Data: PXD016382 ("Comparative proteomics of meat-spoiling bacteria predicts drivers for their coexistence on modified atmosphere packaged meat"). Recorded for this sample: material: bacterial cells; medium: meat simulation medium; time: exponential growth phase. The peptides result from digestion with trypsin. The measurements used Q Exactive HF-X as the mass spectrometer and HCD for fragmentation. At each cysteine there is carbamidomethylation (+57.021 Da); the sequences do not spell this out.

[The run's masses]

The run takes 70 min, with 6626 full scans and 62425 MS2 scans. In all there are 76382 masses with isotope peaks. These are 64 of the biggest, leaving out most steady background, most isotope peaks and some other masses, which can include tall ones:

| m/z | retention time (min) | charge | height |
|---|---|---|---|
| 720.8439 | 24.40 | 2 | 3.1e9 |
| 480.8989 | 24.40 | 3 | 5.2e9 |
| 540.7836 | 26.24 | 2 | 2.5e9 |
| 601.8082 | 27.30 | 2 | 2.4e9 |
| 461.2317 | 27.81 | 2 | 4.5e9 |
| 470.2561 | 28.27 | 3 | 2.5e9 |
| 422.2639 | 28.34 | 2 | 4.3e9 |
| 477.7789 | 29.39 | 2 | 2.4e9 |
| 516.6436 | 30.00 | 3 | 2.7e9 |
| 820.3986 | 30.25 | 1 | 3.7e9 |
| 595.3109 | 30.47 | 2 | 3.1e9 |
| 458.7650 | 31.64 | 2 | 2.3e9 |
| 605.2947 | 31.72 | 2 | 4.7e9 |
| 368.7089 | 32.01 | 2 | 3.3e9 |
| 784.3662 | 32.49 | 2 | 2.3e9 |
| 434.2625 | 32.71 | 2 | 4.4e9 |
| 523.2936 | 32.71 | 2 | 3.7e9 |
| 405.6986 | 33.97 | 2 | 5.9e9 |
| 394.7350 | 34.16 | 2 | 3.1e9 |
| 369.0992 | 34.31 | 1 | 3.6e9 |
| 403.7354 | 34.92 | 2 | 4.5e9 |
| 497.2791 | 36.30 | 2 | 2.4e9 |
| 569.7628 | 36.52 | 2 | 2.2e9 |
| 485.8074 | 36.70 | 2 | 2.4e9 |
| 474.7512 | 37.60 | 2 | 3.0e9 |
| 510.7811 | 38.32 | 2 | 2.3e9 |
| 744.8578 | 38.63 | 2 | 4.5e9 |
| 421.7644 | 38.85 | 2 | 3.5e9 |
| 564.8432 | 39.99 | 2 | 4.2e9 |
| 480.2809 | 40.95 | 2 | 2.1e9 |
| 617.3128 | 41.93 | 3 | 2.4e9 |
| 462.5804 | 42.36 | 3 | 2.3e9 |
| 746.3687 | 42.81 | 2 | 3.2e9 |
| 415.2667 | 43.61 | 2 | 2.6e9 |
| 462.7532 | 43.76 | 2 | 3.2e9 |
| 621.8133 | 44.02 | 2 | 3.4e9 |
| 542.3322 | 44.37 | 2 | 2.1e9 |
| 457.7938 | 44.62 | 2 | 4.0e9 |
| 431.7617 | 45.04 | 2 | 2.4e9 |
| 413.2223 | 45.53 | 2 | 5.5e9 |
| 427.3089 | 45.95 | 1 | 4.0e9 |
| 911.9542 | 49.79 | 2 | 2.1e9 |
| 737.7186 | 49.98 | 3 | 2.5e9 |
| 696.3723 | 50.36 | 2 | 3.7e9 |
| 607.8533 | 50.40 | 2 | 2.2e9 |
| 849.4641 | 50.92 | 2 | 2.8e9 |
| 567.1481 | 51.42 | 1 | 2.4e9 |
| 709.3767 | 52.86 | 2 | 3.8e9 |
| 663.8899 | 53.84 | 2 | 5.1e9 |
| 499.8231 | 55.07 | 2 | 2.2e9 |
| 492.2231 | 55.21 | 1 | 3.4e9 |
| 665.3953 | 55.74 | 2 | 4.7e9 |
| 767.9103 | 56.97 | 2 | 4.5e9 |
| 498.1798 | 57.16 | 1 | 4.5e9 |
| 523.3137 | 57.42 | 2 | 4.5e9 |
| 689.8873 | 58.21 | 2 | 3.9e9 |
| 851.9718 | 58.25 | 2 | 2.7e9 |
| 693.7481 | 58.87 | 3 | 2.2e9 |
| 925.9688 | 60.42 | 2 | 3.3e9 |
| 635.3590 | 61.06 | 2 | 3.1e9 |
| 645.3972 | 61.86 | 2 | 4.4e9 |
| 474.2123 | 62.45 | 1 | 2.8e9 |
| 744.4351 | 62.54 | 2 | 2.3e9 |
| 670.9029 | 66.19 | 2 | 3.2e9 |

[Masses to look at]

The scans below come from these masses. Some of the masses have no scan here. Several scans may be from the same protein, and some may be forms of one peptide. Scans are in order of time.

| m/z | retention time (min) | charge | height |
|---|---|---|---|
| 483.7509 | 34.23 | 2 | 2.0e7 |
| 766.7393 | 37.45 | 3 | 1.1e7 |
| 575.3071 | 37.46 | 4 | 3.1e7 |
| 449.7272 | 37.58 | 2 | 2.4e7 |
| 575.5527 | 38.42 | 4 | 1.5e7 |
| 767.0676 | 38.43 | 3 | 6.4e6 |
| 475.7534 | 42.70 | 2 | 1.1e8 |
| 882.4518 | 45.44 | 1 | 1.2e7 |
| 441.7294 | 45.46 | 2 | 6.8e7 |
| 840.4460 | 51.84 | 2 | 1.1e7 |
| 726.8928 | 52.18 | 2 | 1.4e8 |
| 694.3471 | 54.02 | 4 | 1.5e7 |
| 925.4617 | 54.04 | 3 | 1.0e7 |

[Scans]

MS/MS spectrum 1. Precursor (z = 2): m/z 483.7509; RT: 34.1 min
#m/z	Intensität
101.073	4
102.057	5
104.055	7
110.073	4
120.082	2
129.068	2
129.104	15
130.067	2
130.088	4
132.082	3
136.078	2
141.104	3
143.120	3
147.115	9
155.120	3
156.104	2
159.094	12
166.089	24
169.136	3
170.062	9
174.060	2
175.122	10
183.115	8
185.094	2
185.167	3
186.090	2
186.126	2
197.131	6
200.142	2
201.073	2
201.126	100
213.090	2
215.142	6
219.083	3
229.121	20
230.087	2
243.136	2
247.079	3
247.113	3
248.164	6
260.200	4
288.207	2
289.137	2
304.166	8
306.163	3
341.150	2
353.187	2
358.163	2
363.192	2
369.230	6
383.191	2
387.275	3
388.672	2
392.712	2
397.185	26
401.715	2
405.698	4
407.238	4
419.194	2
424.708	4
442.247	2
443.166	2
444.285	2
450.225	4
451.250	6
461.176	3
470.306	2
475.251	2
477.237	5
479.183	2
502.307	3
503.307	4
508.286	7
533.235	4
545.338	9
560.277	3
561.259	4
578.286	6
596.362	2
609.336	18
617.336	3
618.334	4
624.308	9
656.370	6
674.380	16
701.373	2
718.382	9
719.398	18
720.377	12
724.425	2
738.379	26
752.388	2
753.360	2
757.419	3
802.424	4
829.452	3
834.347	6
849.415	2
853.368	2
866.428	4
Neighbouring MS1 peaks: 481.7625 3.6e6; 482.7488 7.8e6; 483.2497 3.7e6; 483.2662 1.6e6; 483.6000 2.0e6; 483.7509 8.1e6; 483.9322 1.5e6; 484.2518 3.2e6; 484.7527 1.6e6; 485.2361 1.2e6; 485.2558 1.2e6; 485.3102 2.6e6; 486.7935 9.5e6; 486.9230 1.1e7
Annotation:
m/z 147.115: y1 +K
m/z 260.200: y2 +I
m/z 407.238: y3 +M[Oxidation]
m/z 508.286: y4 +T
m/z 609.336: y5 +T
m/z 738.379: y6 +E
m/z 229.121: b2 +DL
m/z 358.163: b3 +E
m/z 129.104: y1-H2O
m/z 130.088: y1-NH3
m/z 444.285: y4-CH4SO
m/z 545.338: y5-CH4SO
m/z 674.380: y6-CH4SO
m/z 201.126: a2
m/z 479.183: internal ETTM[Oxidation]
m/z 102.057: imm(E)
m/z 104.055: imm(M)
Possible identities:
* DLETTM[Oxidation]IK [99%]
Source protein: Foldase protein PrsA (prsA, A0AAW9K647)
Another precursor seems to contribute: VM[Oxidation]TDDVIR, charge 2, m/z 482.75; its peaks: y1 175.122, b2 247.113, y2 288.207, y3 387.275, y4 502.307, y5 617.336, y6 718.382

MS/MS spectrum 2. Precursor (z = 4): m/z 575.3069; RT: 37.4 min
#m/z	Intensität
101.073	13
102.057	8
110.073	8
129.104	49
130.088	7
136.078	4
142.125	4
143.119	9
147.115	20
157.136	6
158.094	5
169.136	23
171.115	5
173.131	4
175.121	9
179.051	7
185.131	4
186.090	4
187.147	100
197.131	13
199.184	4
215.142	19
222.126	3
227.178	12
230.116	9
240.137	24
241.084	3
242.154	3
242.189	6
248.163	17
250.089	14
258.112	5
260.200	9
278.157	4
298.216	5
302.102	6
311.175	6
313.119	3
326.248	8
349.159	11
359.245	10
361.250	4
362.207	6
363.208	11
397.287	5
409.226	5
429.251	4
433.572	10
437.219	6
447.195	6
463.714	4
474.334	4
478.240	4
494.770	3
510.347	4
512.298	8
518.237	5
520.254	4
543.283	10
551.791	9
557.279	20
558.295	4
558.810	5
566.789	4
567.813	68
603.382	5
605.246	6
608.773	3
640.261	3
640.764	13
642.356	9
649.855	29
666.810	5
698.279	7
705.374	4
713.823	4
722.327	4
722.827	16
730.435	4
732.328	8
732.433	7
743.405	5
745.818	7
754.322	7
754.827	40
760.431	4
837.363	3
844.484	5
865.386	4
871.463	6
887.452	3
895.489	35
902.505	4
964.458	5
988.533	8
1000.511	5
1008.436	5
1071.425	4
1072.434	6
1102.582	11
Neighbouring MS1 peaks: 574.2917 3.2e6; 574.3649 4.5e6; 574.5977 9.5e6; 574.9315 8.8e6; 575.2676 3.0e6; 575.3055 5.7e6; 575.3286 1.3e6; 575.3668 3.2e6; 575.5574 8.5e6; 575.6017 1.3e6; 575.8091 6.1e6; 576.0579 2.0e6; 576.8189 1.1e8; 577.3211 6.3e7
Annotation:
m/z 147.115: y1 +K
m/z 260.200: y2 +I
m/z 187.147: y3++ +I
m/z 510.347: y4 +H
m/z 730.435: y6 +GY
m/z 844.484: y7 +N
m/z 311.175: y8+++ +S
m/z 988.533: y9 +G
m/z 494.770: y9++
m/z 1102.582: y10 +N
m/z 551.791: y10++
m/z 649.855: y12++ +PV
m/z 433.572: y12+++
m/z 242.189: b2 +LK
m/z 543.283: b5 +DGE
m/z 642.356: b6 +V
m/z 743.405: b7 +T
m/z 871.463: b8 +Q
m/z 1000.511: b9 +E
m/z 129.104: y1-H2O
m/z 130.088: y1-NH3
m/z 705.374: y13-H2O++
m/z 302.102: internal DGE
m/z 101.073: imm(Q)
m/z 102.057: imm(E)
m/z 110.073: imm(H)
m/z 136.078: imm(Y)
Possible identities:
* LKDGEVTQEPVNGSNGYHIIK [99%]
Source protein: Foldase protein PrsA (prsA, A0AAW9K647)

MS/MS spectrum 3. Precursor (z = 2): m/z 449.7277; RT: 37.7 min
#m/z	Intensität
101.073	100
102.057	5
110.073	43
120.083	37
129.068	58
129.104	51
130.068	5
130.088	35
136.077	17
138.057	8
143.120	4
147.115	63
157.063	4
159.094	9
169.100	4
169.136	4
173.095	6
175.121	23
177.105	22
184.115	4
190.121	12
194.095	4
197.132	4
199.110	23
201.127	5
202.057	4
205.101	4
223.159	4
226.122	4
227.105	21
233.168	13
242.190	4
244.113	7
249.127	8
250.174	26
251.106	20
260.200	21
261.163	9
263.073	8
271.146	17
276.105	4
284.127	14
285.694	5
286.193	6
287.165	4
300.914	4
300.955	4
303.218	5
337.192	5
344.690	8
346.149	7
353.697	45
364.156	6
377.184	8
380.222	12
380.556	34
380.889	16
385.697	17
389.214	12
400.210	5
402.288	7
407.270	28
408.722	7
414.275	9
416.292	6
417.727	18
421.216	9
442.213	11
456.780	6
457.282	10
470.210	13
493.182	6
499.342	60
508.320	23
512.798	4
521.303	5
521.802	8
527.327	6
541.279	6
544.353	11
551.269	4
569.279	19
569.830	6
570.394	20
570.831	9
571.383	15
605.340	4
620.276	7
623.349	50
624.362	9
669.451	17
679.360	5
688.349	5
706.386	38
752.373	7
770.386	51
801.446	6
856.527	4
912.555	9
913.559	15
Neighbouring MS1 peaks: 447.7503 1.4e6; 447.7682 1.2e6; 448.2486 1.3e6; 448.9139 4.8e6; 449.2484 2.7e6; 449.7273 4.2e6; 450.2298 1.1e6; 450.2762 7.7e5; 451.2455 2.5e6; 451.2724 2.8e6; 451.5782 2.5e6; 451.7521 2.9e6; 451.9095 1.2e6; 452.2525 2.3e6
Annotation:
m/z 147.115: y1 +K
m/z 260.200: y2 +L
m/z 407.270: y3 +F
m/z 508.320: y4 +T
m/z 623.349: y5 +D
m/z 770.386: y6 +M[Oxidation]
m/z 385.697: y6++
m/z 421.216: y7++ +A
m/z 129.068: b2 +GA
m/z 276.105: b3 +M[Oxidation]
m/z 129.104: y1-H2O
m/z 130.088: y1-NH3
m/z 242.190: y2-H2O
m/z 605.340: y5-H2O
m/z 706.386: y6-CH4SO
m/z 752.373: y6-H2O
m/z 353.697: y6-CH4SO++
m/z 377.184: y6-NH3++
m/z 389.214: y7-CH4SO++
m/z 101.073: a2
m/z 417.727: precursor-CH4SO++
m/z 364.156: internal DTF
m/z 120.083: imm(F)
Possible identities:
* GAM[Oxidation]DTFLK [99%]
Source protein: Foldase protein PrsA (prsA, A0AAW9K647)

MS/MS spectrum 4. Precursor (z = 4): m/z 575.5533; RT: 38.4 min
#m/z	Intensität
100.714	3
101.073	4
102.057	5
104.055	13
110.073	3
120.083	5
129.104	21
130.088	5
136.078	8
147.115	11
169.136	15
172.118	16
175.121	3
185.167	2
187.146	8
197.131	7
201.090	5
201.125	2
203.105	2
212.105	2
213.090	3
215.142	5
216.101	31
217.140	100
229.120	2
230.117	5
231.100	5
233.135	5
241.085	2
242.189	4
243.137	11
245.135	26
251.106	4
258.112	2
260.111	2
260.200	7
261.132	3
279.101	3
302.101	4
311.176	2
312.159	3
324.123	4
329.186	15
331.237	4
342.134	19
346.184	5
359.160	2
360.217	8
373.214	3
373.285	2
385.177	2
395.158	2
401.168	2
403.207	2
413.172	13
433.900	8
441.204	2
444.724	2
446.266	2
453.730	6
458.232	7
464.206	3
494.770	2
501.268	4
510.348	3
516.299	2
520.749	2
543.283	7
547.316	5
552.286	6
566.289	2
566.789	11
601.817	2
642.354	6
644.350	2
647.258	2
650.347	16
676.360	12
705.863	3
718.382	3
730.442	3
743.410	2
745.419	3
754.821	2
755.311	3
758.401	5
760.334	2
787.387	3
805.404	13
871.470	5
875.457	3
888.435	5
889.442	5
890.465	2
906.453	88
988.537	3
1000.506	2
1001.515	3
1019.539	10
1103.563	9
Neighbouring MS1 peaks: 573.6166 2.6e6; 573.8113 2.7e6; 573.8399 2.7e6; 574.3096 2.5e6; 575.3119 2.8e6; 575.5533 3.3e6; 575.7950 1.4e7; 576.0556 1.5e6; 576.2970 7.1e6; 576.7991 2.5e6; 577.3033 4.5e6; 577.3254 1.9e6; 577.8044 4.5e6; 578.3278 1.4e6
Relative to scan 2, this peptide measures about 0.99 Da heavier. Shared peaks include scan 2's b9, y1, y2, y3++, y4, y8+++, y9 and y9++. Moved by the same mass, divided by the ion's charge: that scan's y10 to 1103.563, y10++ to 552.286, y12++ to 650.347, y12+++ to 433.900.
Annotation:
m/z 147.115: y1 +K
m/z 260.200: y2 +I
m/z 373.285: y3 +I
m/z 187.146: y3++
m/z 510.348: y4 +H
m/z 311.176: y8+++
m/z 988.537: y9 +G
m/z 494.770: y9++
m/z 1103.563: y10 +N[Deamidated]
m/z 552.286: y10++
m/z 601.817: y11++ +V
m/z 650.347: y12++ +P
m/z 433.900: y12+++
m/z 242.189: b2 +LK
m/z 543.283: b5 +DGE
m/z 642.354: b6 +V
m/z 743.410: b7 +T
m/z 871.470: b8 +Q
m/z 1000.506: b9 +E
m/z 129.104: y1-H2O
m/z 130.088: y1-NH3
m/z 705.863: y13-H2O++
m/z 101.073: imm(Q)
m/z 102.057: imm(E)
m/z 110.073: imm(H)
m/z 136.078: imm(Y)
Possible identities:
* LKDGEVTQEPVN[Deamidated]GSNGYHIIK [98%]
Source protein: Foldase protein PrsA (prsA, A0AAW9K647)

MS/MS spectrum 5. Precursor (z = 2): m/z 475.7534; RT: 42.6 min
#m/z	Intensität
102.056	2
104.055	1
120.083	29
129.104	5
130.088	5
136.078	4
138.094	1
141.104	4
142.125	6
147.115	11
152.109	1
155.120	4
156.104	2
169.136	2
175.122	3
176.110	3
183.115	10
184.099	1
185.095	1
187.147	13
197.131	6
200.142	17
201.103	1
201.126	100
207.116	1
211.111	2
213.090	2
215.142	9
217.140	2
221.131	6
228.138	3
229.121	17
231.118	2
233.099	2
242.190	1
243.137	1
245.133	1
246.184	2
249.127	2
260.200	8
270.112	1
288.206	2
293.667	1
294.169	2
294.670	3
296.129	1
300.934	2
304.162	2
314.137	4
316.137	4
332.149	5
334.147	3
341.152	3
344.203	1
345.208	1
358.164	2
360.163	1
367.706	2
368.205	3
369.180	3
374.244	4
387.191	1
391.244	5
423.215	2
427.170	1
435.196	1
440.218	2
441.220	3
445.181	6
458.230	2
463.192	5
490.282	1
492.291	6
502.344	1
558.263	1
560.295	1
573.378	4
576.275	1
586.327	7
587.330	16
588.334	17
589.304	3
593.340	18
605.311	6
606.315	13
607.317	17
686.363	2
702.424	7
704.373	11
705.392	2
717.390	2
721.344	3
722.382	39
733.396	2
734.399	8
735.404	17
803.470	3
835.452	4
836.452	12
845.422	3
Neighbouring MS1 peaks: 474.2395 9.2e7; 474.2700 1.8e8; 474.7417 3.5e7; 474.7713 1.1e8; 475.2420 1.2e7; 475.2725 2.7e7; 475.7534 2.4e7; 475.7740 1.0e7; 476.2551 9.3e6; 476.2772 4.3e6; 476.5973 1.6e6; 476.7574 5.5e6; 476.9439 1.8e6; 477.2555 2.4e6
Relative to scan 1, the neutral mass is about 16.00 Da lighter. The peaks in common include that scan's b2, b3, y1 and y2. Shifted by that mass: that scan's y3 to 391.244, y4 to 492.291, y5 to 593.340, y6 to 722.382.
Annotation:
m/z 147.115: y1 +K
m/z 260.200: y2 +I
m/z 391.244: y3 +M
m/z 492.291: y4 +T
m/z 593.340: y5 +T
m/z 722.382: y6 +E
m/z 229.121: b2 +DL
m/z 358.164: b3 +E
m/z 129.104: y1-H2O
m/z 130.088: y1-NH3
m/z 242.190: y2-H2O
m/z 704.373: y6-H2O
m/z 211.111: b2-H2O
m/z 201.126: a2
m/z 314.137: internal ETT-H2O
m/z 316.137: internal TTM-H2O
m/z 332.149: internal ETT
m/z 334.147: internal TTM
m/z 463.192: internal ETTM
m/z 102.056: imm(E)
m/z 104.055: imm(M)
Possible identities:
* DLETTMIK [99%]
Source protein: Foldase protein PrsA (prsA, A0AAW9K647)
Another precursor seems to contribute: FTEATLIR, charge 2, m/z 475.78; its peaks: y1 175.122, b2 249.127, y2 288.206, y4 502.344, y5 573.378, y6 702.424, y7 803.470

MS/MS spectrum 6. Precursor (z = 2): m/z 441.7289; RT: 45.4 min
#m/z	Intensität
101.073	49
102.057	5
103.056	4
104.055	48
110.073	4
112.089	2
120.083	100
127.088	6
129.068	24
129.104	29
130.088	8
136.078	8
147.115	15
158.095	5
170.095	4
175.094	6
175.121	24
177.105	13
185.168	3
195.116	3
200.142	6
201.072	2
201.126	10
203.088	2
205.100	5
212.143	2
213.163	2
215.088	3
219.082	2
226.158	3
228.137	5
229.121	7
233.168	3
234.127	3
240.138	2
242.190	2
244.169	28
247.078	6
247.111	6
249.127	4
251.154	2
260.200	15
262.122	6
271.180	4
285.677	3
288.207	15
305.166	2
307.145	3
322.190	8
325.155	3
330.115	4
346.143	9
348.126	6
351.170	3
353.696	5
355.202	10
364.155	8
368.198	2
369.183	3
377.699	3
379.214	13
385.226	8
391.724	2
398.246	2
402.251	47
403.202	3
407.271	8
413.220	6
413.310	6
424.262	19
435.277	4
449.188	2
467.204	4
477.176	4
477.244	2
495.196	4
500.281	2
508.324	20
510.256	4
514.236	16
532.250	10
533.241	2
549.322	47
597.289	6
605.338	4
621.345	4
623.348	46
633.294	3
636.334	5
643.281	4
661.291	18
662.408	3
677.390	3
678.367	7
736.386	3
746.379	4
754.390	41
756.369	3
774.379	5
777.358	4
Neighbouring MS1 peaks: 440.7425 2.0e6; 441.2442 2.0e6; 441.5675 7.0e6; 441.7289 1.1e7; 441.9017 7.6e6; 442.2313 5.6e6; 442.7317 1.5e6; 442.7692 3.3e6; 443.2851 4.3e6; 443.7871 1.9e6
Compared with scan 3, this peptide measures about 16.00 Da lighter. Shared peaks include scan 3's b2, y1, y2, y3, y4 and y5. Moved by the same mass, divided by the ion's charge: scan 3's y6 to 754.390, y6++ to 377.699, y7++ to 413.220.
Annotation:
m/z 147.115: y1 +K
m/z 260.200: y2 +L
m/z 407.271: y3 +F
m/z 508.324: y4 +T
m/z 623.348: y5 +D
m/z 754.390: y6 +M
m/z 377.699: y6++
m/z 413.220: y7++ +A
m/z 129.068: b2 +GA
m/z 129.104: y1-H2O
m/z 130.088: y1-NH3
m/z 242.190: y2-H2O
m/z 605.338: y5-H2O
m/z 736.386: y6-H2O
m/z 369.183: y6-NH3++
m/z 101.073: a2
m/z 330.115: internal MDT-H2O
m/z 346.143: internal DTF-H2O
m/z 348.126: internal MDT
m/z 364.155: internal DTF
m/z 477.244: internal DTFL
m/z 495.196: internal MDTF
m/z 104.055: imm(M)
m/z 120.083: imm(F)
Possible identities:
* GAMDTFLK [98%]
Source protein: Foldase protein PrsA (prsA, A0AAW9K647)

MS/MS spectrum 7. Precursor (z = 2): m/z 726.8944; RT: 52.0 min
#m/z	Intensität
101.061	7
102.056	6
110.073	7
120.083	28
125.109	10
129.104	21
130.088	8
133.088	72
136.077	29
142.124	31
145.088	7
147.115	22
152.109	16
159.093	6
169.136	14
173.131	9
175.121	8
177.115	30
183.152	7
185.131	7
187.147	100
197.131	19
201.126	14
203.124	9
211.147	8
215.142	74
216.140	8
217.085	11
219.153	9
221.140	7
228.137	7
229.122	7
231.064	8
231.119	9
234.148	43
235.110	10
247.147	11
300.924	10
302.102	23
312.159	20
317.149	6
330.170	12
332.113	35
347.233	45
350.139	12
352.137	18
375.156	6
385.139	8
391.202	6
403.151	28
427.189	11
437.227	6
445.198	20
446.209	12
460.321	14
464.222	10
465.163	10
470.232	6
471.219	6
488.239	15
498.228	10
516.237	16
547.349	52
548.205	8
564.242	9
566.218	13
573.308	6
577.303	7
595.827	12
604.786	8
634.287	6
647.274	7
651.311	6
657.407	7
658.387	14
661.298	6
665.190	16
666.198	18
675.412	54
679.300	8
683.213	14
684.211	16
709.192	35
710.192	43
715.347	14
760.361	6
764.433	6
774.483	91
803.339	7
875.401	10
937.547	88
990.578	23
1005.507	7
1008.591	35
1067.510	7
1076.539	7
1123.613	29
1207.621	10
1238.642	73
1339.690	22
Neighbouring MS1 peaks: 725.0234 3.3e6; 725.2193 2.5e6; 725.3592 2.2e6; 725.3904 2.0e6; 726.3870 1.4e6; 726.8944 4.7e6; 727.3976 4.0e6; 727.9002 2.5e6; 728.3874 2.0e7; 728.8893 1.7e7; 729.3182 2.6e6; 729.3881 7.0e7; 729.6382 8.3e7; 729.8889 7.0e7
Annotation:
m/z 147.115: y1 +K
m/z 234.148: y2 +S
m/z 347.233: y3 +L
m/z 460.321: y4 +I
m/z 547.349: y5 +S
m/z 675.412: y6 +Q
m/z 774.483: y7 +V
m/z 937.547: y8 +Y
m/z 1008.591: y9 +A
m/z 1123.613: y10 +D
m/z 1238.642: y11 +D
m/z 1339.690: y12 +T
m/z 215.142: b2 +LT
m/z 330.170: b3 +D
m/z 445.198: b4 +D
m/z 516.237: b5 +A
m/z 679.300: b6 +Y
m/z 129.104: y1-H2O
m/z 130.088: y1-NH3
m/z 216.140: y2-H2O
m/z 657.407: y6-H2O
m/z 658.387: y6-NH3
m/z 990.578: y9-H2O
m/z 197.131: b2-H2O
m/z 312.159: b3-H2O
m/z 427.189: b4-H2O
m/z 498.228: b5-H2O
m/z 661.298: b6-H2O
m/z 760.361: b7-H2O
m/z 187.147: a2
m/z 488.239: a5
m/z 651.311: a6
m/z 173.131: internal SI-CO
m/z 201.126: internal SI
m/z 217.085: internal TD
m/z 228.137: internal VQ
m/z 231.064: internal DD
m/z 235.110: internal AY
m/z 302.102: internal DDA
m/z 332.113: internal TDD
m/z 350.139: internal DAY
m/z 391.202: internal YVQ
m/z 403.151: internal TDDA
m/z 136.077: imm(Y)
Possible identities:
* LTDDAYVQSILSK [99%]
Source protein: Foldase protein PrsA (prsA, A0AAW9K647)

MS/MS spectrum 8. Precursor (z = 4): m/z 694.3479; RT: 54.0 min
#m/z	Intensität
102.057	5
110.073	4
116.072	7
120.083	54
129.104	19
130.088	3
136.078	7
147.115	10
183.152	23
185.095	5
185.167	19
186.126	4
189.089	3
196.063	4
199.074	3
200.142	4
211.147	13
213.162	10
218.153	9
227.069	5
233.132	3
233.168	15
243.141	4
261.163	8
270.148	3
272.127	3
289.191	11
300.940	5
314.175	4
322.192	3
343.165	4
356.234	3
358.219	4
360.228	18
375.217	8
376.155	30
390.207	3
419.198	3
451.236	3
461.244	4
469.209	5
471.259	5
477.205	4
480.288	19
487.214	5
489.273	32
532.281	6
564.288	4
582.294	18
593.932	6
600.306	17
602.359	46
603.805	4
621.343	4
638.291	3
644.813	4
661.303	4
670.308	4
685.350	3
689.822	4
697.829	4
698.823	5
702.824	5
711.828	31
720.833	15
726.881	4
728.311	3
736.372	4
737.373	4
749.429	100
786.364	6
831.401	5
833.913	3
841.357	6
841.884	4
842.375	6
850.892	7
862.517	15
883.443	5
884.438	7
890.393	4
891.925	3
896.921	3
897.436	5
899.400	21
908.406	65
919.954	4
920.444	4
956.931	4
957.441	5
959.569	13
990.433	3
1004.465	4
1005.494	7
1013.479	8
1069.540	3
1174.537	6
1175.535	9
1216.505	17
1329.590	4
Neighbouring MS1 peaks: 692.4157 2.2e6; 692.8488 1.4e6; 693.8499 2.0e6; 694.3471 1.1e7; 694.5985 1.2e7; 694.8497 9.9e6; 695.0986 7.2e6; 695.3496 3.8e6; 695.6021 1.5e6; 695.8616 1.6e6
Annotation:
m/z 147.115: y1 +K
m/z 218.153: y2 +A
m/z 289.191: y3 +A
m/z 360.228: y4 +A
m/z 489.273: y5 +E
m/z 602.359: y6 +I
m/z 749.429: y7 +F
m/z 375.217: y7++
m/z 862.517: y8 +L
m/z 959.569: y9 +P
m/z 480.288: y9++
m/z 600.306: b6
m/z 670.308: b12++
m/z 720.833: b13++ +T
m/z 850.892: b15++ +PY
m/z 908.406: b16++ +D
m/z 956.931: b17++ +P
m/z 638.291: b17+++
m/z 1013.479: b18++ +L
m/z 129.104: y1-H2O
m/z 130.088: y1-NH3
m/z 200.142: y2-H2O
m/z 471.259: y5-H2O
m/z 227.069: b2-H2O
m/z 469.209: b5-H2O
m/z 582.294: b6-H2O
m/z 661.303: b12-H2O++
m/z 711.828: b13-H2O++
m/z 841.884: b15-H2O++
m/z 842.375: b15-NH3++
m/z 899.400: b16-H2O++
m/z 1004.465: b18-H2O++
m/z 102.057: a1
m/z 183.152: internal LP-CO
m/z 186.126: internal GK
m/z 211.147: internal LP
m/z 233.168: internal LF-CO
m/z 261.163: internal LF
m/z 272.127: internal EAA
m/z 314.175: internal IEA
m/z 343.165: internal EAAA
m/z 356.234: internal GGKL
m/z 358.219: internal PLF
m/z 376.155: internal PYD
m/z 390.207: internal FIE
m/z 461.244: internal FIEA
m/z 477.205: internal TPYD
m/z 110.073: imm(H)
m/z 120.083: imm(F)
m/z 136.078: imm(Y)
m/z 957.441: b17++ 13C
Possible identities:
* EDGGKLPEFDHNTPYDPLFIEAAAK [99%]
Source protein: Foldase protein PrsA (prsA, A0AAW9K647)
Another precursor seems to contribute: VLGSM[Oxidation]FDGIEFR, charge 2, m/z 693.85; its peaks: b2 213.162, y2 322.192, y3 451.236, y5 621.343, y6 736.372, y7 883.443, y10 1174.537

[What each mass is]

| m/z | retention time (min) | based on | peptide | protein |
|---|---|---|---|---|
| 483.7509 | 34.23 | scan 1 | DLETTM[Oxidation]IK | prsA |
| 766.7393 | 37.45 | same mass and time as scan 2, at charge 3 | LKDGEVTQEPVNGSNGYHIIK | prsA |
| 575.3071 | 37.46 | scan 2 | LKDGEVTQEPVNGSNGYHIIK | prsA |
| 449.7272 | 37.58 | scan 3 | GAM[Oxidation]DTFLK | prsA |
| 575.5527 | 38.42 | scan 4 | LKDGEVTQEPVN[Deamidated]GSNGYHIIK | prsA |
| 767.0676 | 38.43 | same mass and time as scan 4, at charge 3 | LKDGEVTQEPVN[Deamidated]GSNGYHIIK | prsA |
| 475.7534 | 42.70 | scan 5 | DLETTMIK | prsA |
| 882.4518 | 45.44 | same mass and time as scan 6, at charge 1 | GAMDTFLK | prsA |
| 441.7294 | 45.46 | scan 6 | GAMDTFLK | prsA |
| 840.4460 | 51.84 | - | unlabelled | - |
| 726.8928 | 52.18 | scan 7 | LTDDAYVQSILSK | prsA |
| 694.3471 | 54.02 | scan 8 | EDGGKLPEFDHNTPYDPLFIEAAAK | prsA |
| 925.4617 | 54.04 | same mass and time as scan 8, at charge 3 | EDGGKLPEFDHNTPYDPLFIEAAAK | prsA |

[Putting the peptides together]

- Scans 1, 2, 3, 4, 5, 6, 7 and 8: 5 peptides of Foldase protein PrsA (prsA, A0AAW9K647). These scans cover residues 180-225, 241-248, 251-263 and 279-286 of its 313 residues.